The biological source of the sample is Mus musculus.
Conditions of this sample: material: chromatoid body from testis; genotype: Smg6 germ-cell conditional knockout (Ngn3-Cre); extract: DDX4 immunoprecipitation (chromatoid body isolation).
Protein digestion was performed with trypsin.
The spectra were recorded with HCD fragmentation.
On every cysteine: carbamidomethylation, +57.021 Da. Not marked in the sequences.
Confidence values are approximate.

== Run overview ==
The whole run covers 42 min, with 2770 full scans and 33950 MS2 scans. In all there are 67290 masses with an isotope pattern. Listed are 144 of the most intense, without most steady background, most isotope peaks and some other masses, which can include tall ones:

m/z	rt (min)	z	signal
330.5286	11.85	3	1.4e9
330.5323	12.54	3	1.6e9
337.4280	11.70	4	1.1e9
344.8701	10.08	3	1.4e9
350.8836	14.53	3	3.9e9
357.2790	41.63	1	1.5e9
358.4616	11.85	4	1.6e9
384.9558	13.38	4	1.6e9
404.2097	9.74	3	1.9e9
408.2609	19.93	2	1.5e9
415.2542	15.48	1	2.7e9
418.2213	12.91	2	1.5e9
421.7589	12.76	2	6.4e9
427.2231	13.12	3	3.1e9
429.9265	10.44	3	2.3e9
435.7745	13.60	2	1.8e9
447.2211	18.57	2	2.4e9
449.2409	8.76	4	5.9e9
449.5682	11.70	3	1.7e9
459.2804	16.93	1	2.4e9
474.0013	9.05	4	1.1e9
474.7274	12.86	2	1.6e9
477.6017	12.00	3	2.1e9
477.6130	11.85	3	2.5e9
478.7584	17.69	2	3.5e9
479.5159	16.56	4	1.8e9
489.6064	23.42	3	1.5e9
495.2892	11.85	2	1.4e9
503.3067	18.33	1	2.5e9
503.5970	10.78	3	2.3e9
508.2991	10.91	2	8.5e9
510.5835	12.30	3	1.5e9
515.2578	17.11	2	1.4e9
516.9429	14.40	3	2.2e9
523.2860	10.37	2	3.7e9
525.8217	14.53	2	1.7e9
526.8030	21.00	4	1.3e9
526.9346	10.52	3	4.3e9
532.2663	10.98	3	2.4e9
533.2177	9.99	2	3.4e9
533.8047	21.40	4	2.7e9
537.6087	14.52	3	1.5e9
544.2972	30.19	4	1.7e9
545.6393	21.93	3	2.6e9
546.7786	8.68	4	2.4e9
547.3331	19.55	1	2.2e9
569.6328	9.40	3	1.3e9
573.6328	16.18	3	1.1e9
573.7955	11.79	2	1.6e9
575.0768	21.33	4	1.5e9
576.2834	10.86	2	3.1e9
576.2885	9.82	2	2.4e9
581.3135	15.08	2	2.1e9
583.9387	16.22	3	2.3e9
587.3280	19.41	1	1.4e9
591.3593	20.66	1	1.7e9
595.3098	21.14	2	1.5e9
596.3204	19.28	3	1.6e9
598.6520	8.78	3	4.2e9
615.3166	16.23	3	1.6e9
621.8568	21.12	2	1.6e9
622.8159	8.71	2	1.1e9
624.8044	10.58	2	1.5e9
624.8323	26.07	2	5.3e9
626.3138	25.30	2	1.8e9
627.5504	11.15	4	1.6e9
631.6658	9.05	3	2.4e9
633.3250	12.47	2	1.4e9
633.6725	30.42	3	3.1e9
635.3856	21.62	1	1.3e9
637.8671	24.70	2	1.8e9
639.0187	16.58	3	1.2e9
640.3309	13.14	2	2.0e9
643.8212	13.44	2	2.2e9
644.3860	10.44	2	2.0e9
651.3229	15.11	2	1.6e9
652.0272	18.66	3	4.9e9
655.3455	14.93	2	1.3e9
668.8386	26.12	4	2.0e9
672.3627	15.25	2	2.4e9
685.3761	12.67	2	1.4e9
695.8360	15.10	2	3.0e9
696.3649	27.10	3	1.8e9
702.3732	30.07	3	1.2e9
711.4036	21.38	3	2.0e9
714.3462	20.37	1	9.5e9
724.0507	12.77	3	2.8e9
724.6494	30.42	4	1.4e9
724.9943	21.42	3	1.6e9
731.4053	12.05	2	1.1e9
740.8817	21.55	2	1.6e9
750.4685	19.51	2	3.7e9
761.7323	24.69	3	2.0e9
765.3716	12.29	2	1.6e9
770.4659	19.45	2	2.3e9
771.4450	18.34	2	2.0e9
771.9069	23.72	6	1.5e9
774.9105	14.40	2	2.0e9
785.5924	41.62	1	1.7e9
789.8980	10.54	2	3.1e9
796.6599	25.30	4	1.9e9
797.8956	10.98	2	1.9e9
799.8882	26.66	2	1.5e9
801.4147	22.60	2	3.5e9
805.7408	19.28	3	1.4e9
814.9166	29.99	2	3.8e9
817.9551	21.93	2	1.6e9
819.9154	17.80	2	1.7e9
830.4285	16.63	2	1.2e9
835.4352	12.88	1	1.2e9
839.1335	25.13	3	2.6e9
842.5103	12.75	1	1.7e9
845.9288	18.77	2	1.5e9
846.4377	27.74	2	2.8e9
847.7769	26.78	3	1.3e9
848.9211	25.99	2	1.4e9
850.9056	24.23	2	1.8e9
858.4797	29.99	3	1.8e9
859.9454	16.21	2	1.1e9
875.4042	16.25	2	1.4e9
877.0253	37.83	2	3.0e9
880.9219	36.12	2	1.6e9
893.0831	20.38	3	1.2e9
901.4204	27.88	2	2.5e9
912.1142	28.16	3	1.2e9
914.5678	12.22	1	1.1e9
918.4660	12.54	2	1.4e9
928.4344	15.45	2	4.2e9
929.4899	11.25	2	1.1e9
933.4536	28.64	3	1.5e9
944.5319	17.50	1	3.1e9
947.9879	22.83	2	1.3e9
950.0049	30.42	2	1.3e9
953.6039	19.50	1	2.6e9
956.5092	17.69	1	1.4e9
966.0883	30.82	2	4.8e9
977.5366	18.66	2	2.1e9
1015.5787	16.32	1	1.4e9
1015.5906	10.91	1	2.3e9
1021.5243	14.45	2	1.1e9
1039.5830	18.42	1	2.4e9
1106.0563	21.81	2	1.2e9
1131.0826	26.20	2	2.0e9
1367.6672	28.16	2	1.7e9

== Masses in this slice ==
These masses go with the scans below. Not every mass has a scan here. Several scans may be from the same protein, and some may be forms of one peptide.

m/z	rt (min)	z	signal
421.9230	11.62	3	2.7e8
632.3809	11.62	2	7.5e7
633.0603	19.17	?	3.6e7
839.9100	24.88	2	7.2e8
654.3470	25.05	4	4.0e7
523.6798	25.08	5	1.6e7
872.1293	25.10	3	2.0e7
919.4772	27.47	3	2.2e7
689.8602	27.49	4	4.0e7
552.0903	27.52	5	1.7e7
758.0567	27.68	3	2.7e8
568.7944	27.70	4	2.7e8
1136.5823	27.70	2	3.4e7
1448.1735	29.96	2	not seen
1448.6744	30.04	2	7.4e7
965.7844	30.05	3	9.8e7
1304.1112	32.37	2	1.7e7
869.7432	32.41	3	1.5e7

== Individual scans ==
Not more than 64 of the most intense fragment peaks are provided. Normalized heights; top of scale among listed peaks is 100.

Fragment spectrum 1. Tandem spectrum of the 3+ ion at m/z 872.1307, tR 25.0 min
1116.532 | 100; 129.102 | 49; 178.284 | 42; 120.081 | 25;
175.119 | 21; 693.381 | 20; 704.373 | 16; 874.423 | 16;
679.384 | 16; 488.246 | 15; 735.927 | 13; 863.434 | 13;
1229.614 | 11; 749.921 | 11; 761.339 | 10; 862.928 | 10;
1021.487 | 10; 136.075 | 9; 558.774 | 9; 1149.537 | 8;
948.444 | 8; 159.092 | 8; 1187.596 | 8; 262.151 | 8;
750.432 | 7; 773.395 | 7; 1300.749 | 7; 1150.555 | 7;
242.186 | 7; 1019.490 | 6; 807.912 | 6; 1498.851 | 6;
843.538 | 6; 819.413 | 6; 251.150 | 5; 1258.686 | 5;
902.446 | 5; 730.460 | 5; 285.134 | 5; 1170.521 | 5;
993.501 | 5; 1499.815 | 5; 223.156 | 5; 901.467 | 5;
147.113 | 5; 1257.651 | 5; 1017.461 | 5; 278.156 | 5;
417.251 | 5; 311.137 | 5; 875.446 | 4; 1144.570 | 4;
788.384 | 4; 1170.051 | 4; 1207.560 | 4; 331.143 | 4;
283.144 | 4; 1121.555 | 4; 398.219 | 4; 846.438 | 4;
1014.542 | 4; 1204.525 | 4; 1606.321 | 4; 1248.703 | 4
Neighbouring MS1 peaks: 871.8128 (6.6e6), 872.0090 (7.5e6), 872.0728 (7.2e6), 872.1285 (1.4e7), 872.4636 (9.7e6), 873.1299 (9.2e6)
Call: IKENLKVFEFHLPAEDMAVIDR 90%
Source protein: Aldo-keto reductase family 1, member C-like (Akr1cl, Q3UXL1)
Annotated peaks:
1116.532 | 100 [y10+]; 129.102 | 49 [?]; 178.284 | 42 [?]; 120.081 | 25 [imm(F)];
175.119 | 21 [y1+]; 693.381 | 20 [b11++]; 704.373 | 16 [y6+]; 874.423 | 16 [?];
679.384 | 16 [?]; 488.246 | 15 [?]; 735.927 | 13 [?]; 863.434 | 13 [?];
1229.614 | 11 [y11+]; 749.921 | 11 [b12++]; 761.339 | 10 [?]; 862.928 | 10 [?];
1021.487 | 10 [?]; 136.075 | 9 [?]; 558.774 | 9 [y10++]; 1149.537 | 8 [?];
948.444 | 8 [y8+]; 159.092 | 8 [?]; 1187.596 | 8 [?]; 262.151 | 8 [?];
750.432 | 7 [?]; 773.395 | 7 [?]; 1300.749 | 7 [?]; 1150.555 | 7 [?];
242.186 | 7 [b2+]; 1019.490 | 6 [y9+]; 807.912 | 6 [?]; 1498.851 | 6 [b12+];
843.538 | 6 [?]; 819.413 | 6 [y7+]; 251.150 | 5 [?]; 1258.686 | 5 [?];
902.446 | 5 [?]; 730.460 | 5 [?]; 285.134 | 5 [?]; 1170.521 | 5 [?];
993.501 | 5 [?]; 1499.815 | 5 [?]; 223.156 | 5 [?]; 901.467 | 5 [?];
147.113 | 5 [?]; 1257.651 | 5 [?]; 1017.461 | 5 [?]; 278.156 | 5 [?];
417.251 | 5 [?]; 311.137 | 5 [?]; 875.446 | 4 [?]; 1144.570 | 4 [?];
788.384 | 4 [?]; 1170.051 | 4 [?]; 1207.560 | 4 [?]; 331.143 | 4 [?];
283.144 | 4 [?]; 1121.555 | 4 [?]; 398.219 | 4 [internal-FHL]; 846.438 | 4 [?];
1014.542 | 4 [?]; 1204.525 | 4 [?]; 1606.321 | 4 [?]; 1248.703 | 4 [b10+]

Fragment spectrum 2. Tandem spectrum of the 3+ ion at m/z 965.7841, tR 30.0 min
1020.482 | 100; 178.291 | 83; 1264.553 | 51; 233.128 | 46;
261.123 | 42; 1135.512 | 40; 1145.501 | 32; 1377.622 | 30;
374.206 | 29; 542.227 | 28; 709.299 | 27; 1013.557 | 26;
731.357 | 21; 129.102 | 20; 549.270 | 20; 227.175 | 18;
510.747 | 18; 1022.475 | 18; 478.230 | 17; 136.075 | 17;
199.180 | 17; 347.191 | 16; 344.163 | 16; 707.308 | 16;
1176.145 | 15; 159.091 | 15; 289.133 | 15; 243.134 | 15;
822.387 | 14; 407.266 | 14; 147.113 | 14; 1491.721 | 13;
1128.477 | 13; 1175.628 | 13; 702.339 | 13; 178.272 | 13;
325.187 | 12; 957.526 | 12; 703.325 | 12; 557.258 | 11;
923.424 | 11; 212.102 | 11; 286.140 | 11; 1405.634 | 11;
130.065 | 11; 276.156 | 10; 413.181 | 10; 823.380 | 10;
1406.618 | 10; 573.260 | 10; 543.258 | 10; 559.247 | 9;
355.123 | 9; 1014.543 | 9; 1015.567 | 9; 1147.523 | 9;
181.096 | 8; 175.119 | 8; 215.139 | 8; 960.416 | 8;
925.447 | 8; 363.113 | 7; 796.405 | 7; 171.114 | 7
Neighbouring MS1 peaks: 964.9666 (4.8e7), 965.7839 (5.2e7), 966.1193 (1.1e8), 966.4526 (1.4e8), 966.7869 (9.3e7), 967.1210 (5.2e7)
Call: CKNWIEENAPYLLEDPTLCAMAEK 99%
Source protein: Aldo-keto reductase family 1, member C-like (Akr1cl, Q3UXL1)
Annotated peaks:
1020.482 | 100 [y9+]; 178.291 | 83 [?]; 1264.553 | 51 [y11+]; 233.128 | 46 [internal-PY-CO];
261.123 | 42 [internal-PY]; 1135.512 | 40 [y10+]; 1145.501 | 32 [b9+]; 1377.622 | 30 [y12+];
374.206 | 29 [internal-PYL]; 542.227 | 28 [?]; 709.299 | 27 [y6+]; 1013.557 | 26 [?];
731.357 | 21 [internal-PYLLED]; 129.102 | 20 [y1-H2O+]; 549.270 | 20 [y5+]; 227.175 | 18 [internal-LL];
510.747 | 18 [y9++]; 1022.475 | 18 [?]; 478.230 | 17 [y4+]; 136.075 | 17 [imm(Y)];
199.180 | 17 [internal-LL-CO]; 347.191 | 16 [y3+]; 344.163 | 16 [?]; 707.308 | 16 [?];
1176.145 | 15 [?]; 159.091 | 15 [imm(W)]; 289.133 | 15 [b2+]; 243.134 | 15 [internal-IE];
822.387 | 14 [y7+]; 407.266 | 14 [?]; 147.113 | 14 [y1+]; 1491.721 | 13 [?];
1128.477 | 13 [b9-NH3+]; 1175.628 | 13 [?]; 702.339 | 13 [b5+]; 178.272 | 13 [?];
325.187 | 12 [?]; 957.526 | 12 [?]; 703.325 | 12 [b11++]; 557.258 | 11 [?];
923.424 | 11 [y8+]; 212.102 | 11 [?]; 286.140 | 11 [?]; 1405.634 | 11 [b11+];
130.065 | 11 [?]; 276.156 | 10 [y2+]; 413.181 | 10 [?]; 823.380 | 10 [?];
1406.618 | 10 [?]; 573.260 | 10 [b9++]; 543.258 | 10 [internal-NWIE]; 559.247 | 9 [y10-H2O++];
355.123 | 9 [?]; 1014.543 | 9 [?]; 1015.567 | 9 [?]; 1147.523 | 9 [?];
181.096 | 8 [?]; 175.119 | 8 [?]; 215.139 | 8 [internal-TL]; 960.416 | 8 [b7+];
925.447 | 8 [?]; 363.113 | 7 [internal-CAM]; 796.405 | 7 [?]; 171.114 | 7 [?]

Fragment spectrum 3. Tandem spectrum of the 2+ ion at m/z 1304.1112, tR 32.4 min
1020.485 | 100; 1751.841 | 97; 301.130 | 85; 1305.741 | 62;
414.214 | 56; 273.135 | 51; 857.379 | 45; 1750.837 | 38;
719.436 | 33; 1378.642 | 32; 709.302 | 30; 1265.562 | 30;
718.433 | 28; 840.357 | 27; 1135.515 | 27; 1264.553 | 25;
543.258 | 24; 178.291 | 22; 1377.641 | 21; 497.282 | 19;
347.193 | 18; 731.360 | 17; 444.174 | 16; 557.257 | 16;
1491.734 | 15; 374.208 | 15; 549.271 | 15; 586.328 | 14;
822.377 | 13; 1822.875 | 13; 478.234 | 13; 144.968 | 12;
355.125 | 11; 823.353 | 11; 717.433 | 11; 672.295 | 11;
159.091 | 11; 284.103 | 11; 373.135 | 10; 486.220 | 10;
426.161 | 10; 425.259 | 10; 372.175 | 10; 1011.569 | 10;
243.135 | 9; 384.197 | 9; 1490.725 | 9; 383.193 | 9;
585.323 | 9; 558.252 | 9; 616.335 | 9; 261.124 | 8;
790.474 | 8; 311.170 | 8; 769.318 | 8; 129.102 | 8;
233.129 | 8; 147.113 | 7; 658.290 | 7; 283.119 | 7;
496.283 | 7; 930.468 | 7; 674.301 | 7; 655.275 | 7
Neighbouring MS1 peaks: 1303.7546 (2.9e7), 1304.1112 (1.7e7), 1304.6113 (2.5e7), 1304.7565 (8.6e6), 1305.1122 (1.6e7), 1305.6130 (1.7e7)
Relative to scan 2, the neutral mass is about 288.12 Da lighter. Recurring here: that scan's y3+, y4+, y5+, y6+, y9+, y10+, y11+ and y12+. Moved by the same mass: that scan's b5+ to 414.214 (b3+ here), b7+ to 672.295 (b5+ here), b9+ to 857.379 (b7+ here).
Call: NWIEENAPYLLEDPTLCAMAEK 99%
Source protein: Aldo-keto reductase family 1, member C-like (Akr1cl, Q3UXL1)
Annotated peaks:
1020.485 | 100 [y9+]; 1751.841 | 97 [?]; 301.130 | 85 [b2+]; 1305.741 | 62 [?];
414.214 | 56 [b3+]; 273.135 | 51 [a2+]; 857.379 | 45 [b7+]; 1750.837 | 38 [y15+];
719.436 | 33 [?]; 1378.642 | 32 [y12+ isotope]; 709.302 | 30 [y6+]; 1265.562 | 30 [y11+ isotope];
718.433 | 28 [?]; 840.357 | 27 [b7-NH3+]; 1135.515 | 27 [y10+]; 1264.553 | 25 [y11+];
543.258 | 24 [b4+]; 178.291 | 22 [?]; 1377.641 | 21 [y12+]; 497.282 | 19 [?];
347.193 | 18 [y3+]; 731.360 | 17 [internal-PYLLED]; 444.174 | 16 [internal-EENA]; 557.257 | 16 [?];
1491.734 | 15 [y13+ isotope]; 374.208 | 15 [internal-PYL]; 549.271 | 15 [y5+]; 586.328 | 14 [?];
822.377 | 13 [?]; 1822.875 | 13 [?]; 478.234 | 13 [y4+]; 144.968 | 12 [?];
355.125 | 11 [internal-EEN-H2O]; 823.353 | 11 [?]; 717.433 | 11 [?]; 672.295 | 11 [b5+];
159.091 | 11 [imm(W)]; 284.103 | 11 [b2-NH3+]; 373.135 | 10 [internal-EEN]; 486.220 | 10 [internal-IEEN];
426.161 | 10 [?]; 425.259 | 10 [?]; 372.175 | 10 [internal-IEE]; 1011.569 | 10 [?];
243.135 | 9 [internal-IE]; 384.197 | 9 [?]; 1490.725 | 9 [y13+]; 383.193 | 9 [?];
585.323 | 9 [?]; 558.252 | 9 [?]; 616.335 | 9 [internal-PYLLE]; 261.124 | 8 [internal-PY];
790.474 | 8 [?]; 311.170 | 8 [?]; 769.318 | 8 [b6-NH3+]; 129.102 | 8 [y1-H2O+];
233.129 | 8 [internal-PY-CO]; 147.113 | 7 [y1+]; 658.290 | 7 [?]; 283.119 | 7 [b2-H2O+];
496.283 | 7 [?]; 930.468 | 7 [?]; 674.301 | 7 [internal-PTLCAM]; 655.275 | 7 [b5-NH3+]

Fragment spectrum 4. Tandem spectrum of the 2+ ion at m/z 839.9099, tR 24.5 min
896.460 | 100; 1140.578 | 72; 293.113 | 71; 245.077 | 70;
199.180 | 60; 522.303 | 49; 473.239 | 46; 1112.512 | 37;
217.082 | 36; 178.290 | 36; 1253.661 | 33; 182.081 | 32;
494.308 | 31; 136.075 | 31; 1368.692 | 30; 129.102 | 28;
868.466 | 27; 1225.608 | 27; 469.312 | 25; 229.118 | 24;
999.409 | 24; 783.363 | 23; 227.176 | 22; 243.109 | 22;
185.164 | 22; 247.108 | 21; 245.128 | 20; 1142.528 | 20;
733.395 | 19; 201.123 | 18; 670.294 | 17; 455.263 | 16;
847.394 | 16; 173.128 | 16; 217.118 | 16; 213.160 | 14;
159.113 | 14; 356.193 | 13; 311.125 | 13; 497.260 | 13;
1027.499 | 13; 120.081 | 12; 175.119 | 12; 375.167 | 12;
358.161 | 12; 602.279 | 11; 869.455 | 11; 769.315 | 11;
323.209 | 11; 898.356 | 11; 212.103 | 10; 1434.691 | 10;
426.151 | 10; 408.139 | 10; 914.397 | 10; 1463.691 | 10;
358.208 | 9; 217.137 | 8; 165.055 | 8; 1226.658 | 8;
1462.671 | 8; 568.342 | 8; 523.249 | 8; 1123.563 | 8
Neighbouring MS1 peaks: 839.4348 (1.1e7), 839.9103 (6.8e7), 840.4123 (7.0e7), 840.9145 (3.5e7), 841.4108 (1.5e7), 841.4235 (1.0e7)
Call: IISAHPNYPFLDEY 99%
Source protein: Aldo-keto reductase family 1, member C-like (Akr1cl, Q3UXL1)
Annotated peaks:
896.460 | 100 [b8+]; 1140.578 | 72 [b10+]; 293.113 | 71 [y2-H2O+]; 245.077 | 70 [internal-DE];
199.180 | 60 [a2+]; 522.303 | 49 [b5+]; 473.239 | 46 [internal-PFLD]; 1112.512 | 37 [?];
217.082 | 36 [internal-DE-CO]; 178.290 | 36 [?]; 1253.661 | 33 [b11+]; 182.081 | 32 [y1+];
494.308 | 31 [a5+]; 136.075 | 31 [imm(Y)]; 1368.692 | 30 [b12+]; 129.102 | 28 [?];
868.466 | 27 [a8+]; 1225.608 | 27 [?]; 469.312 | 25 [?]; 229.118 | 24 [internal-LD];
999.409 | 24 [?]; 783.363 | 23 [y6+]; 227.176 | 22 [b2+]; 243.109 | 22 [?];
185.164 | 22 [?]; 247.108 | 21 [?]; 245.128 | 20 [internal-PF]; 1142.528 | 20 [?];
733.395 | 19 [b7+]; 201.123 | 18 [internal-IS]; 670.294 | 17 [?]; 455.263 | 16 [?];
847.394 | 16 [?]; 173.128 | 16 [internal-IS-CO]; 217.118 | 16 [?]; 213.160 | 14 [?];
159.113 | 14 [?]; 356.193 | 13 [?]; 311.125 | 13 [y2+]; 497.260 | 13 [b9++];
1027.499 | 13 [?]; 120.081 | 12 [imm(F)]; 175.119 | 12 [?]; 375.167 | 12 [internal-PNY];
358.161 | 12 [internal-LDE]; 602.279 | 11 [internal-PFLDE]; 869.455 | 11 [?]; 769.315 | 11 [?];
323.209 | 11 [?]; 898.356 | 11 [?]; 212.103 | 10 [internal-PN]; 1434.691 | 10 [?];
426.151 | 10 [y3+]; 408.139 | 10 [y3-H2O+]; 914.397 | 10 [?]; 1463.691 | 10 [?];
358.208 | 9 [?]; 217.137 | 8 [?]; 165.055 | 8 [?]; 1226.658 | 8 [?];
1462.671 | 8 [?]; 568.342 | 8 [?]; 523.249 | 8 [?]; 1123.563 | 8 [b10-NH3+]

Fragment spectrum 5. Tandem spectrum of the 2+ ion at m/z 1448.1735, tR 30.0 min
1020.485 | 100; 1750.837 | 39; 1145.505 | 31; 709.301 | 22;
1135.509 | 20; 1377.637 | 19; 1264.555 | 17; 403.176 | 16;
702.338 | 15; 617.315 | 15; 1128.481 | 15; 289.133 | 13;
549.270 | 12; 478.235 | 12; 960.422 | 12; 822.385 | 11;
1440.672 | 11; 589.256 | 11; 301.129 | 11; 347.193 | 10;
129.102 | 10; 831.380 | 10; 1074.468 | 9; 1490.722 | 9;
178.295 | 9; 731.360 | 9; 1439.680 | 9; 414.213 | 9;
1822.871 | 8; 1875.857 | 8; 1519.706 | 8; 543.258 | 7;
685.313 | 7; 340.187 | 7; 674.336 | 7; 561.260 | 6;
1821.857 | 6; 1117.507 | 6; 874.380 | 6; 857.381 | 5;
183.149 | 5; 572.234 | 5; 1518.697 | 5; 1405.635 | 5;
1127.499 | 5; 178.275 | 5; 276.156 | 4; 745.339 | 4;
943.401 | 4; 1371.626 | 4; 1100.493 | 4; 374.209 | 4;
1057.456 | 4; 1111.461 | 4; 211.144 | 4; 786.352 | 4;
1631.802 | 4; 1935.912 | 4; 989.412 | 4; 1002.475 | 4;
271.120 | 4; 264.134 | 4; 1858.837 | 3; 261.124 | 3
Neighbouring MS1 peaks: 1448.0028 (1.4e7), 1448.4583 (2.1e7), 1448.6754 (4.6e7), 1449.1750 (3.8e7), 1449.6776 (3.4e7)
The same neutral mass as scan 2, at another charge and at about the same time. The peaks in common include scan 2's y4+, y5+, y6+, y7+, y9+, y10+, y11+ and y12+.
Call: CKNWIEENAPYLLEDPTLCAMAEK 99%
Source protein: Aldo-keto reductase family 1, member C-like (Akr1cl, Q3UXL1)
Annotated peaks:
1020.485 | 100 [y9+]; 1750.837 | 39 [y15+]; 1145.505 | 31 [b9+]; 709.301 | 22 [y6+];
1135.509 | 20 [y10+]; 1377.637 | 19 [y12+]; 1264.555 | 17 [y11+]; 403.176 | 16 [b3+];
702.338 | 15 [b5+]; 617.315 | 15 [?]; 1128.481 | 15 [b9-NH3+]; 289.133 | 13 [b2+];
549.270 | 12 [y5+]; 478.235 | 12 [y4+]; 960.422 | 12 [b7+]; 822.385 | 11 [y7+];
1440.672 | 11 [?]; 589.256 | 11 [b4+]; 301.129 | 11 [internal-NW]; 347.193 | 10 [y3+];
129.102 | 10 [y1-H2O+]; 831.380 | 10 [b6+]; 1074.468 | 9 [b8+]; 1490.722 | 9 [y13+];
178.295 | 9 [?]; 731.360 | 9 [internal-PYLLED]; 1439.680 | 9 [?]; 414.213 | 9 [internal-NWI];
1822.871 | 8 [?]; 1875.857 | 8 [b15+]; 1519.706 | 8 [b12+ isotope]; 543.258 | 7 [internal-NWIE];
685.313 | 7 [b5-NH3+]; 340.187 | 7 [?]; 674.336 | 7 [?]; 561.260 | 6 [a4+];
1821.857 | 6 [?]; 1117.507 | 6 [y10-H2O+]; 874.380 | 6 [?]; 857.381 | 5 [?];
183.149 | 5 [?]; 572.234 | 5 [b4-NH3+]; 1518.697 | 5 [b12+]; 1405.635 | 5 [?];
1127.499 | 5 [b9-H2O+]; 178.275 | 5 [?]; 276.156 | 4 [y2+]; 745.339 | 4 [?];
943.401 | 4 [b7-NH3+]; 1371.626 | 4 [?]; 1100.493 | 4 [?]; 374.209 | 4 [internal-PYL];
1057.456 | 4 [?]; 1111.461 | 4 [?]; 211.144 | 4 [?]; 786.352 | 4 [?];
1631.802 | 4 [b13+]; 1935.912 | 4 [y17+]; 989.412 | 4 [?]; 1002.475 | 4 [y9-H2O+];
271.120 | 4 [b2-H2O+]; 264.134 | 4 [?]; 1858.837 | 3 [b15-NH3+]; 261.124 | 3 [internal-PY]

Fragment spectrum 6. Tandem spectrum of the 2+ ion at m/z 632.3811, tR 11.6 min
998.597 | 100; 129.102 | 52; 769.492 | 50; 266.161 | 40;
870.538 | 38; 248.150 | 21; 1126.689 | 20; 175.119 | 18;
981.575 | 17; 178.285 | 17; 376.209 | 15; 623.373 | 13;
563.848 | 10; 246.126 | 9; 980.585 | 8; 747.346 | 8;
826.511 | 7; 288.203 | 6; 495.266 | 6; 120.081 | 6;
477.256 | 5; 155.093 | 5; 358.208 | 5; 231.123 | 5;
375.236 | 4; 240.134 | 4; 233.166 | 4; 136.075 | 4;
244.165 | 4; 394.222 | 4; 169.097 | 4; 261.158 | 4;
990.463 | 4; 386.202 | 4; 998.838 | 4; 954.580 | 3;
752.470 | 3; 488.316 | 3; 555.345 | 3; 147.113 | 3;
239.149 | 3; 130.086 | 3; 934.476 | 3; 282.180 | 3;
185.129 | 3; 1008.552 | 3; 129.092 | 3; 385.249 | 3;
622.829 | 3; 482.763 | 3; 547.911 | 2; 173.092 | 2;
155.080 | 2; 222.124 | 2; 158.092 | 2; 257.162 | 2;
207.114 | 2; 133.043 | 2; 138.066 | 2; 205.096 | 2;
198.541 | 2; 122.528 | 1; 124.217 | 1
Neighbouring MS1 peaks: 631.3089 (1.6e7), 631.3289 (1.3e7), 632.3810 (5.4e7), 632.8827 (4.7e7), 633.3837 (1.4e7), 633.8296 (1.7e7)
Call: HKQTPALISLR 99%
Source protein: Aldo-keto reductase family 1, member C-like (Akr1cl, Q3UXL1)
Annotated peaks:
998.597 | 100 [y9+]; 129.102 | 52 [?]; 769.492 | 50 [y7+]; 266.161 | 40 [b2+];
870.538 | 38 [y8+]; 248.150 | 21 [b2-H2O+]; 1126.689 | 20 [y10+]; 175.119 | 18 [y1+];
981.575 | 17 [y9-NH3+]; 178.285 | 17 [?]; 376.209 | 15 [b3-H2O+]; 623.373 | 13 [precursor-H2O++];
563.848 | 10 [y10++]; 246.126 | 9 [?]; 980.585 | 8 [y9-H2O+]; 747.346 | 8 [?];
826.511 | 7 [?]; 288.203 | 6 [y2+]; 495.266 | 6 [b4+]; 120.081 | 6 [?];
477.256 | 5 [b4-H2O+]; 155.093 | 5 [?]; 358.208 | 5 [y3-NH3+]; 231.123 | 5 [?];
375.236 | 4 [y3+]; 240.134 | 4 [?]; 233.166 | 4 [?]; 136.075 | 4 [?];
244.165 | 4 [?]; 394.222 | 4 [b3+]; 169.097 | 4 [internal-PA]; 261.158 | 4 [?];
990.463 | 4 [?]; 386.202 | 4 [?]; 998.838 | 4 [?]; 954.580 | 3 [?];
752.470 | 3 [y7-NH3+]; 488.316 | 3 [y4+]; 555.345 | 3 [?]; 147.113 | 3 [?];
239.149 | 3 [?]; 130.086 | 3 [?]; 934.476 | 3 [?]; 282.180 | 3 [internal-PAL];
185.129 | 3 [internal-AL]; 1008.552 | 3 [?]; 129.092 | 3 [?]; 385.249 | 3 [y7++];
622.829 | 3 [?]; 482.763 | 3 [?]; 547.911 | 2 [?]; 173.092 | 2 [?];
155.080 | 2 [?]; 222.124 | 2 [?]; 158.092 | 2 [y1-NH3+]; 257.162 | 2 [internal-KQ];
207.114 | 2 [?]; 133.043 | 2 [?]; 138.066 | 2 [?]; 205.096 | 2 [?];
198.541 | 2 [?]; 122.528 | 1 [?]; 124.217 | 1 [?]

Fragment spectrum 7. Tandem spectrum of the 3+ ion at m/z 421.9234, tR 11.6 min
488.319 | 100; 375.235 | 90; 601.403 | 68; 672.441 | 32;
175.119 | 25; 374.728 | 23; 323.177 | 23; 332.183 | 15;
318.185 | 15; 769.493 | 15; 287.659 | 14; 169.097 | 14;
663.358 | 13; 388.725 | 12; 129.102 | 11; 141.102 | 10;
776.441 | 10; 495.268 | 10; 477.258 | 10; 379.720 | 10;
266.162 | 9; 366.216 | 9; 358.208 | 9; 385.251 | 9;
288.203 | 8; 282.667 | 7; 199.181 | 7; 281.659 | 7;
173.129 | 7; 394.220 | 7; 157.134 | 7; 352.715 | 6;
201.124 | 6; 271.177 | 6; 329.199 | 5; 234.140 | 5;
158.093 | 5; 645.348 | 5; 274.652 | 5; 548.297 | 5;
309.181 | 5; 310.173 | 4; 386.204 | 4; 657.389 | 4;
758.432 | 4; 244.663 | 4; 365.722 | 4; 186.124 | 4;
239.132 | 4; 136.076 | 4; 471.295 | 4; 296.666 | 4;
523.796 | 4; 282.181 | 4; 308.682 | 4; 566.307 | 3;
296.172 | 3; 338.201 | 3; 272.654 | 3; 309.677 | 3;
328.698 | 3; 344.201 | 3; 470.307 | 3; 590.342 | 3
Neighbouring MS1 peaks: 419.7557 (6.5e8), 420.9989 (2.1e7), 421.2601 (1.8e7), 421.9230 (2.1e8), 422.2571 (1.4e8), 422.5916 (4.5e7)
Same neutral mass as scan 6, in a different charge state and at about the same time. Shared peaks include scan 6's b3+, b4+, y1+, y2+, y3+, y4+, y7+ and y7++.
Call: HKQTPALISLR 99%
Source protein: Aldo-keto reductase family 1, member C-like (Akr1cl, Q3UXL1)
Annotated peaks:
488.319 | 100 [y4+]; 375.235 | 90 [y3+]; 601.403 | 68 [y5+]; 672.441 | 32 [y6+];
175.119 | 25 [y1+]; 374.728 | 23 [?]; 323.177 | 23 [b6-H2O++]; 332.183 | 15 [b6++];
318.185 | 15 [?]; 769.493 | 15 [y7+]; 287.659 | 14 [b5-H2O++]; 169.097 | 14 [internal-PA];
663.358 | 13 [b6+]; 388.725 | 12 [b7++]; 129.102 | 11 [?]; 141.102 | 10 [internal-PA-CO];
776.441 | 10 [b7+]; 495.268 | 10 [b4+]; 477.258 | 10 [b4-H2O+]; 379.720 | 10 [b7-H2O++];
266.162 | 9 [b2+]; 366.216 | 9 [?]; 358.208 | 9 [y3-NH3+]; 385.251 | 9 [y7++];
288.203 | 8 [y2+]; 282.667 | 7 [?]; 199.181 | 7 [?]; 281.659 | 7 [?];
173.129 | 7 [internal-IS-CO]; 394.220 | 7 [b3+]; 157.134 | 7 [?]; 352.715 | 6 [?];
201.124 | 6 [internal-IS]; 271.177 | 6 [y2-NH3+]; 329.199 | 5 [?]; 234.140 | 5 [?];
158.093 | 5 [y1-NH3+]; 645.348 | 5 [b6-H2O+]; 274.652 | 5 [?]; 548.297 | 5 [?];
309.181 | 5 [?]; 310.173 | 4 [?]; 386.204 | 4 [?]; 657.389 | 4 [?];
758.432 | 4 [b7-H2O+]; 244.663 | 4 [y4++]; 365.722 | 4 [?]; 186.124 | 4 [?];
239.132 | 4 [b4-H2O++]; 136.076 | 4 [?]; 471.295 | 4 [y4-NH3+]; 296.666 | 4 [b5++];
523.796 | 4 [?]; 282.181 | 4 [internal-PAL]; 308.682 | 4 [?]; 566.307 | 3 [?];
296.172 | 3 [?]; 338.201 | 3 [?]; 272.654 | 3 [?]; 309.677 | 3 [?];
328.698 | 3 [?]; 344.201 | 3 [?]; 470.307 | 3 [y4-H2O+]; 590.342 | 3 [?]

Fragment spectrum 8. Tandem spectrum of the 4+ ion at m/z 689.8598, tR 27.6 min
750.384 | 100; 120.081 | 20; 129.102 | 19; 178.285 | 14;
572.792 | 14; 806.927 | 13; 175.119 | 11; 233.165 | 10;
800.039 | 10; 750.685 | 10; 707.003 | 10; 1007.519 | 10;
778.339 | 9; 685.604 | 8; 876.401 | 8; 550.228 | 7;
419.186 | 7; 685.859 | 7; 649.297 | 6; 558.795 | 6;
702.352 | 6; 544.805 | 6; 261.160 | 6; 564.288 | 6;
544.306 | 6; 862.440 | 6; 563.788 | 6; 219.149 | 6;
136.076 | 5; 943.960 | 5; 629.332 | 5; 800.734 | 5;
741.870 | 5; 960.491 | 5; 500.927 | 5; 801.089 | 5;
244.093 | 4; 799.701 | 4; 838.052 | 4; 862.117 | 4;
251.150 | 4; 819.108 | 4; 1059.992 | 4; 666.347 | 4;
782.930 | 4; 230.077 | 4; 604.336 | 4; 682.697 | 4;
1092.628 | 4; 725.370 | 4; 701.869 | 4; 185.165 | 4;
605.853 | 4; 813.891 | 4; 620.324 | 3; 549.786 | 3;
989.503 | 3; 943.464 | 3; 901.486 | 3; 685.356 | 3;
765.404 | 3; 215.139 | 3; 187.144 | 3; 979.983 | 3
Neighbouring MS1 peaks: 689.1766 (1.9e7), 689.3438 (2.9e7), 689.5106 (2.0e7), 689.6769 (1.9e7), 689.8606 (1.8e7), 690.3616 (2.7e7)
Call: ENLKVFEFHLPAEDMAVIDRLNR 90%
Source protein: Aldo-keto reductase family 1, member C-like (Akr1cl, Q3UXL1)
Annotated peaks:
750.384 | 100 [y13++]; 120.081 | 20 [imm(F)]; 129.102 | 19 [?]; 178.285 | 14 [?];
572.792 | 14 [b9++]; 806.927 | 13 [y14++]; 175.119 | 11 [y1+]; 233.165 | 10 [?];
800.039 | 10 [?]; 750.685 | 10 [?]; 707.003 | 10 [?]; 1007.519 | 10 [b8+];
778.339 | 9 [?]; 685.604 | 8 [precursor-NH3++++]; 876.401 | 8 [?]; 550.228 | 7 [?];
419.186 | 7 [?]; 685.859 | 7 [precursor-NH3++++ isotope]; 649.297 | 6 [?]; 558.795 | 6 [?];
702.352 | 6 [?]; 544.805 | 6 [y9++ isotope]; 261.160 | 6 [?]; 564.288 | 6 [b9-H2O++ isotope];
544.306 | 6 [y9++]; 862.440 | 6 [?]; 563.788 | 6 [b9-H2O++]; 219.149 | 6 [?];
136.076 | 5 [?]; 943.960 | 5 [?]; 629.332 | 5 [b10++]; 800.734 | 5 [?];
741.870 | 5 [y13-NH3++]; 960.491 | 5 [?]; 500.927 | 5 [?]; 801.089 | 5 [?];
244.093 | 4 [b2+]; 799.701 | 4 [?]; 838.052 | 4 [?]; 862.117 | 4 [?];
251.150 | 4 [internal-HL]; 819.108 | 4 [?]; 1059.992 | 4 [?]; 666.347 | 4 [y11++];
782.930 | 4 [?]; 230.077 | 4 [?]; 604.336 | 4 [?]; 682.697 | 4 [?];
1092.628 | 4 [?]; 725.370 | 4 [?]; 701.869 | 4 [?]; 185.165 | 4 [?];
605.853 | 4 [?]; 813.891 | 4 [?]; 620.324 | 3 [b10-H2O++]; 549.786 | 3 [?];
989.503 | 3 [b8-H2O+]; 943.464 | 3 [?]; 901.486 | 3 [?]; 685.356 | 3 [precursor-H2O++++];
765.404 | 3 [?]; 215.139 | 3 [?]; 187.144 | 3 [?]; 979.983 | 3 [?]

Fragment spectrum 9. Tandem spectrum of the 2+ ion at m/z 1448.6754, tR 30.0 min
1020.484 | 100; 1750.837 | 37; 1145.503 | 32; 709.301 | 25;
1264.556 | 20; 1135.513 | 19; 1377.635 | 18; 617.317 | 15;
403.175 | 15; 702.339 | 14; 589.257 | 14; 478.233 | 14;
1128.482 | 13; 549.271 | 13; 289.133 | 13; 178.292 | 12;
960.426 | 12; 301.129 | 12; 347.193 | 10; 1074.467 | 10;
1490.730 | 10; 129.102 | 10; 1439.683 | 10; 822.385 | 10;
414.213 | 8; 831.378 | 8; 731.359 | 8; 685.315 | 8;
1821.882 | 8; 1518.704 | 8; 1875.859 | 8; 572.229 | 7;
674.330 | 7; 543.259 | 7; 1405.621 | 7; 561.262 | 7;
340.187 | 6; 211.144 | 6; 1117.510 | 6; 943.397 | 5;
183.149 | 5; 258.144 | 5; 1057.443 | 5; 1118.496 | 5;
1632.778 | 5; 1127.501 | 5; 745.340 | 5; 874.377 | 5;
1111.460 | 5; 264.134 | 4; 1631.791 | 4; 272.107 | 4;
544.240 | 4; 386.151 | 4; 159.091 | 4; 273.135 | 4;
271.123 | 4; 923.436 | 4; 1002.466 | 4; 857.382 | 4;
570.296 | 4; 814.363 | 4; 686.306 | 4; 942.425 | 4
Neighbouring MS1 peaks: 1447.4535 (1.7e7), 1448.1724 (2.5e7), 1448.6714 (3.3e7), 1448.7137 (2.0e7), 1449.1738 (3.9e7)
Call: CKNWIEENAPYLLEDPTLCAMAEK picked at isotope +1 99%
Source protein: Aldo-keto reductase family 1, member C-like (Akr1cl, Q3UXL1)
Annotated peaks:
1020.484 | 100 [y9+]; 1750.837 | 37 [y15+]; 1145.503 | 32 [b9+]; 709.301 | 25 [y6+];
1264.556 | 20 [y11+]; 1135.513 | 19 [y10+]; 1377.635 | 18 [y12+]; 617.317 | 15 [?];
403.175 | 15 [b3+]; 702.339 | 14 [b5+]; 589.257 | 14 [b4+]; 478.233 | 14 [y4+];
1128.482 | 13 [b9-NH3+]; 549.271 | 13 [y5+]; 289.133 | 13 [b2+]; 178.292 | 12 [?];
960.426 | 12 [b7+]; 301.129 | 12 [internal-NW]; 347.193 | 10 [y3+]; 1074.467 | 10 [b8+];
1490.730 | 10 [y13+]; 129.102 | 10 [y1-H2O+]; 1439.683 | 10 [?]; 822.385 | 10 [y7+];
414.213 | 8 [internal-NWI]; 831.378 | 8 [b6+]; 731.359 | 8 [internal-PYLLED]; 685.315 | 8 [b5-NH3+];
1821.882 | 8 [y16+]; 1518.704 | 8 [b12+]; 1875.859 | 8 [b15+]; 572.229 | 7 [b4-NH3+];
674.330 | 7 [?]; 543.259 | 7 [internal-NWIE]; 1405.621 | 7 [b11+]; 561.262 | 7 [a4+];
340.187 | 6 [?]; 211.144 | 6 [?]; 1117.510 | 6 [y10-H2O+]; 943.397 | 5 [b7-NH3+];
183.149 | 5 [?]; 258.144 | 5 [y2-H2O+]; 1057.443 | 5 [b8-NH3+]; 1118.496 | 5 [y10-NH3+];
1632.778 | 5 [?]; 1127.501 | 5 [b9-H2O+]; 745.340 | 5 [?]; 874.377 | 5 [?];
1111.460 | 5 [?]; 264.134 | 4 [?]; 1631.791 | 4 [b13+]; 272.107 | 4 [b2-NH3+];
544.240 | 4 [?]; 386.151 | 4 [b3-NH3+]; 159.091 | 4 [imm(W)]; 273.135 | 4 [internal-NW-CO];
271.123 | 4 [b2-H2O+]; 923.436 | 4 [y8+]; 1002.466 | 4 [y9-H2O+]; 857.382 | 4 [?];
570.296 | 4 [?]; 814.363 | 4 [b6-NH3+]; 686.306 | 4 [?]; 942.425 | 4 [?]

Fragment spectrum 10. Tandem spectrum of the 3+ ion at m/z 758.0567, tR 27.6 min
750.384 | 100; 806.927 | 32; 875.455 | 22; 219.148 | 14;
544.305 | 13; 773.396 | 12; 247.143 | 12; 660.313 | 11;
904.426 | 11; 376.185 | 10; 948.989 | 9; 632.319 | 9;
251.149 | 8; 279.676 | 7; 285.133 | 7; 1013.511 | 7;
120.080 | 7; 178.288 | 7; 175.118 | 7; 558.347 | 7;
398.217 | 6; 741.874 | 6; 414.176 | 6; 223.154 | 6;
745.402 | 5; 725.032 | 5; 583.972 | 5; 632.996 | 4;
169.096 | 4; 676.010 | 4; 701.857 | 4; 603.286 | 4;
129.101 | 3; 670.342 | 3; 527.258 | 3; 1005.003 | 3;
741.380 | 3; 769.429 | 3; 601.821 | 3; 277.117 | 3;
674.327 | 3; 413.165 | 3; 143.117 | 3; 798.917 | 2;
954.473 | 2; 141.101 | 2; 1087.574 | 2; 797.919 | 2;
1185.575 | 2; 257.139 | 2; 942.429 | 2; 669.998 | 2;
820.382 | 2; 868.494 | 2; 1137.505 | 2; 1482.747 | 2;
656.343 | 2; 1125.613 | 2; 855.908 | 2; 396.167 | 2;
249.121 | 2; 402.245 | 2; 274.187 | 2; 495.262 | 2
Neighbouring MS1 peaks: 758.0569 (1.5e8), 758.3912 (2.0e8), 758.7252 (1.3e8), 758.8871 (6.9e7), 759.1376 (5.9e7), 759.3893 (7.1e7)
Compared with scan 8, the neutral mass is about 484.26 Da lighter. Recurring here: scan 8's y1+, y9++, y13++ and y14++.
Call: VFEFHLPAEDMAVIDRLNR 99%
Source protein: Aldo-keto reductase family 1, member C-like (Akr1cl, Q3UXL1)
Annotated peaks:
750.384 | 100 [y13++]; 806.927 | 32 [y14++]; 875.455 | 22 [y15++]; 219.148 | 14 [a2+];
544.305 | 13 [y9++]; 773.396 | 12 [b6+]; 247.143 | 12 [b2+]; 660.313 | 11 [b5+];
904.426 | 11 [?]; 376.185 | 10 [b3+]; 948.989 | 9 [y16++]; 632.319 | 9 [a5+];
251.149 | 8 [internal-HL]; 279.676 | 7 [y4++]; 285.133 | 7 [internal-FH]; 1013.511 | 7 [y17++];
120.080 | 7 [imm(F)]; 178.288 | 7 [?]; 175.118 | 7 [y1+]; 558.347 | 7 [y4+];
398.217 | 6 [internal-FHL]; 741.874 | 6 [y13-NH3++]; 414.176 | 6 [internal-EFH]; 223.154 | 6 [internal-HL-CO];
745.402 | 5 [a6+]; 725.032 | 5 [y18+++]; 583.972 | 5 [?]; 632.996 | 4 [y16+++];
169.096 | 4 [internal-PA]; 676.010 | 4 [y17+++]; 701.857 | 4 [y12++]; 603.286 | 4 [?];
129.101 | 3 [?]; 670.342 | 3 [?]; 527.258 | 3 [internal-EFHL]; 1005.003 | 3 [y17-NH3++];
741.380 | 3 [y13-H2O++]; 769.429 | 3 [y6-NH3+]; 601.821 | 3 [y10++]; 277.117 | 3 [internal-FE];
674.327 | 3 [?]; 413.165 | 3 [internal-PAED]; 143.117 | 3 [?]; 798.917 | 2 [?];
954.473 | 2 [?]; 141.101 | 2 [internal-PA-CO]; 1087.574 | 2 [?]; 797.919 | 2 [y14-H2O++];
1185.575 | 2 [?]; 257.139 | 2 [internal-FH-CO]; 942.429 | 2 [?]; 669.998 | 2 [?];
820.382 | 2 [?]; 868.494 | 2 [y7-NH3+]; 1137.505 | 2 [?]; 1482.747 | 2 [y13-NH3+];
656.343 | 2 [y5-NH3+]; 1125.613 | 2 [?]; 855.908 | 2 [?]; 396.167 | 2 [internal-EFH-H2O];
249.121 | 2 [internal-FE-CO]; 402.245 | 2 [y3+]; 274.187 | 2 [?]; 495.262 | 2 [?]

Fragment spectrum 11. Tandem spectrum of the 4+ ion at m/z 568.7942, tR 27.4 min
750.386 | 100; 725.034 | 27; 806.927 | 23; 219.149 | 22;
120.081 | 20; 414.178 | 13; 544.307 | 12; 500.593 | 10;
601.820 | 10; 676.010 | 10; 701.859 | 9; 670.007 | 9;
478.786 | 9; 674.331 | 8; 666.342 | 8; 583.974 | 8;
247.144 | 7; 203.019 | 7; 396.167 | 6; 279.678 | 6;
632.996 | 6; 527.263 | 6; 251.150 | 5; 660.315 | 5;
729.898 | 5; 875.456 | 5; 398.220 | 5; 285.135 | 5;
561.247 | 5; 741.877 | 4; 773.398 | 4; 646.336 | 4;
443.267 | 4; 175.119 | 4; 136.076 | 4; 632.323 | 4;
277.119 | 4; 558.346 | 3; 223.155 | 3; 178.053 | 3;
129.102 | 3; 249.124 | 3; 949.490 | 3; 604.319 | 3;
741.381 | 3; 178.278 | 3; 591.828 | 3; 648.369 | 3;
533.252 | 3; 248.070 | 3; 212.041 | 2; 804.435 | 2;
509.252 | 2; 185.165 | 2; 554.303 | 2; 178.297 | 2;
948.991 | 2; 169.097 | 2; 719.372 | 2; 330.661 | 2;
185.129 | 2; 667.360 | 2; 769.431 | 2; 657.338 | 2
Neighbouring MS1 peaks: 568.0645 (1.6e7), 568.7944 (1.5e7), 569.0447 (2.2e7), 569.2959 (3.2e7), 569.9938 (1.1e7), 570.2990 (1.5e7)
Same neutral mass as scan 10, at another charge and at about the same time. The peaks in common include that scan's y12++, y13++, y14++, y15++, y16++, y16+++, y17+++ and y18+++.
Call: VFEFHLPAEDMAVIDRLNR 99%
Source protein: Aldo-keto reductase family 1, member C-like (Akr1cl, Q3UXL1)
Annotated peaks:
750.386 | 100 [y13++]; 725.034 | 27 [y18+++]; 806.927 | 23 [y14++]; 219.149 | 22 [a2+];
120.081 | 20 [imm(F)]; 414.178 | 13 [internal-EFH]; 544.307 | 12 [y9++]; 500.593 | 10 [y13+++];
601.820 | 10 [y10++]; 676.010 | 10 [y17+++]; 701.859 | 9 [y12++]; 670.007 | 9 [?];
478.786 | 9 [y8++]; 674.331 | 8 [?]; 666.342 | 8 [y11++]; 583.974 | 8 [y15+++];
247.144 | 7 [b2+]; 203.019 | 7 [?]; 396.167 | 6 [internal-EFH-H2O]; 279.678 | 6 [y4++];
632.996 | 6 [y16+++]; 527.263 | 6 [internal-EFHL]; 251.150 | 5 [internal-HL]; 660.315 | 5 [b5+];
729.898 | 5 [?]; 875.456 | 5 [y15++]; 398.220 | 5 [internal-FHL]; 285.135 | 5 [internal-FH];
561.247 | 5 [internal-FEFH]; 741.877 | 4 [y13-NH3++]; 773.398 | 4 [b6+]; 646.336 | 4 [?];
443.267 | 4 [y7++]; 175.119 | 4 [y1+]; 136.076 | 4 [?]; 632.323 | 4 [a5+];
277.119 | 4 [internal-FE]; 558.346 | 3 [y4+]; 223.155 | 3 [internal-HL-CO]; 178.053 | 3 [?];
129.102 | 3 [?]; 249.124 | 3 [internal-FE-CO]; 949.490 | 3 [y16++ isotope]; 604.319 | 3 [?];
741.381 | 3 [y13-H2O++]; 178.278 | 3 [?]; 591.828 | 3 [?]; 648.369 | 3 [?];
533.252 | 3 [?]; 248.070 | 3 [?]; 212.041 | 2 [?]; 804.435 | 2 [?];
509.252 | 2 [?]; 185.165 | 2 [?]; 554.303 | 2 [?]; 178.297 | 2 [?];
948.991 | 2 [y16++]; 169.097 | 2 [internal-PA]; 719.372 | 2 [?]; 330.661 | 2 [b5++];
185.129 | 2 [?]; 667.360 | 2 [?]; 769.431 | 2 [y6-NH3+]; 657.338 | 2 [y11-H2O++]

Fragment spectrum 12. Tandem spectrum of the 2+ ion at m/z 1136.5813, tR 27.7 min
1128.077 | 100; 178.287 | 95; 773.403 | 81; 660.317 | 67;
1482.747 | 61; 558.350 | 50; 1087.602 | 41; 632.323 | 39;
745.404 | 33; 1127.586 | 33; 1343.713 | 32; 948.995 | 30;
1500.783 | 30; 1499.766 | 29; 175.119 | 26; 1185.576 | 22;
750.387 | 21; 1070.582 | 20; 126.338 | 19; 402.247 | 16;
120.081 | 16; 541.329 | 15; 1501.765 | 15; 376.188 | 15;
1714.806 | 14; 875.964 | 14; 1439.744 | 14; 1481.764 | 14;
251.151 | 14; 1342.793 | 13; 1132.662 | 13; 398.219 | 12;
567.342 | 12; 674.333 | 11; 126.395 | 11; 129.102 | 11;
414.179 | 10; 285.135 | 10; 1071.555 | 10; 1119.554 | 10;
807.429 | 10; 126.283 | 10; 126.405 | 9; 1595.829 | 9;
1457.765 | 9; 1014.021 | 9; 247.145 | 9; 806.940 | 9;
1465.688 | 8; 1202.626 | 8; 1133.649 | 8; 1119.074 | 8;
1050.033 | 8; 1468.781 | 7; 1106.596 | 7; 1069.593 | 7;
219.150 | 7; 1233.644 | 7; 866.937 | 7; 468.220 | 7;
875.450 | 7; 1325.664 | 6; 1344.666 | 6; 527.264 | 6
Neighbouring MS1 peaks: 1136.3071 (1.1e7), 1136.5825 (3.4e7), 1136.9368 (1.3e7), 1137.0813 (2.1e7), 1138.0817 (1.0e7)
The same neutral mass as scan 10, at another charge and at about the same time. Shared peaks include scan 10's b6+, y1+, y3+, y4+, y13++, y14++, y15++ and y16++.
Call: VFEFHLPAEDMAVIDRLNR 99%
Source protein: Aldo-keto reductase family 1, member C-like (Akr1cl, Q3UXL1)
Annotated peaks:
1128.077 | 100 [precursor-NH3++]; 178.287 | 95 [?]; 773.403 | 81 [b6+]; 660.317 | 67 [b5+];
1482.747 | 61 [y13-NH3+]; 558.350 | 50 [y4+]; 1087.602 | 41 [y9+]; 632.323 | 39 [a5+];
745.404 | 33 [a6+]; 1127.586 | 33 [precursor-H2O++]; 1343.713 | 32 [?]; 948.995 | 30 [y16++];
1500.783 | 30 [?]; 1499.766 | 29 [y13+]; 175.119 | 26 [y1+]; 1185.576 | 22 [b10+];
750.387 | 21 [y13++]; 1070.582 | 20 [y9-NH3+]; 126.338 | 19 [?]; 402.247 | 16 [y3+];
120.081 | 16 [imm(F)]; 541.329 | 15 [y4-NH3+]; 1501.765 | 15 [?]; 376.188 | 15 [b3+];
1714.806 | 14 [b15+]; 875.964 | 14 [?]; 1439.744 | 14 [?]; 1481.764 | 14 [y13-H2O+];
251.151 | 14 [internal-HL]; 1342.793 | 13 [?]; 1132.662 | 13 [?]; 398.219 | 12 [internal-FHL];
567.342 | 12 [?]; 674.333 | 11 [?]; 126.395 | 11 [?]; 129.102 | 11 [?];
414.179 | 10 [internal-EFH]; 285.135 | 10 [internal-FH]; 1071.555 | 10 [?]; 1119.554 | 10 [?];
807.429 | 10 [?]; 126.283 | 10 [?]; 126.405 | 9 [?]; 1595.829 | 9 [y14-NH3+];
1457.765 | 9 [?]; 1014.021 | 9 [?]; 247.145 | 9 [b2+]; 806.940 | 9 [y14++];
1465.688 | 8 [?]; 1202.626 | 8 [y10+]; 1133.649 | 8 [?]; 1119.074 | 8 [?];
1050.033 | 8 [?]; 1468.781 | 7 [?]; 1106.596 | 7 [?]; 1069.593 | 7 [y9-H2O+];
219.150 | 7 [a2+]; 1233.644 | 7 [?]; 866.937 | 7 [y15-NH3++]; 468.220 | 7 [?];
875.450 | 7 [y15++]; 1325.664 | 6 [?]; 1344.666 | 6 [?]; 527.264 | 6 [internal-EFHL]

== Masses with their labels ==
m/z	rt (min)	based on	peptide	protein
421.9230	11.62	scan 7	HKQTPALISLR	Akr1cl
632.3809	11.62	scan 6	HKQTPALISLR	Akr1cl
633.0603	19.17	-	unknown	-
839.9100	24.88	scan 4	IISAHPNYPFLDEY	Akr1cl
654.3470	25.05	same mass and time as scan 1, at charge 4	IKENLKVFEFHLPAEDMAVIDR	Akr1cl
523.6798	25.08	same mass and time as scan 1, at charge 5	IKENLKVFEFHLPAEDMAVIDR	Akr1cl
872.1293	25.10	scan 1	IKENLKVFEFHLPAEDMAVIDR	Akr1cl
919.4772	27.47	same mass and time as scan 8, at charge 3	ENLKVFEFHLPAEDMAVIDRLNR	Akr1cl
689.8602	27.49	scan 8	ENLKVFEFHLPAEDMAVIDRLNR	Akr1cl
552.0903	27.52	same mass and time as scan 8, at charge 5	ENLKVFEFHLPAEDMAVIDRLNR	Akr1cl
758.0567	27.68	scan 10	VFEFHLPAEDMAVIDRLNR	Akr1cl
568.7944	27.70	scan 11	VFEFHLPAEDMAVIDRLNR	Akr1cl
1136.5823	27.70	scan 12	VFEFHLPAEDMAVIDRLNR	Akr1cl
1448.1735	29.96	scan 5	CKNWIEENAPYLLEDPTLCAMAEK	Akr1cl
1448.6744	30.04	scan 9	CKNWIEENAPYLLEDPTLCAMAEK picked at isotope +1	Akr1cl
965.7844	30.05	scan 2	CKNWIEENAPYLLEDPTLCAMAEK	Akr1cl
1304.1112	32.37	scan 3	NWIEENAPYLLEDPTLCAMAEK	Akr1cl
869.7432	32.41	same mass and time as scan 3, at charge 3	NWIEENAPYLLEDPTLCAMAEK	Akr1cl

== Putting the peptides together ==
- Scans 1, 2, 3, 4, 5, 6, 7, 8, 9, 10, 11 and 12: 7 peptides of Aldo-keto reductase family 1, member C-like (Akr1cl, Q3UXL1). These scans cover residues 223-257, 276-300 and 309-322 of its 322 residues.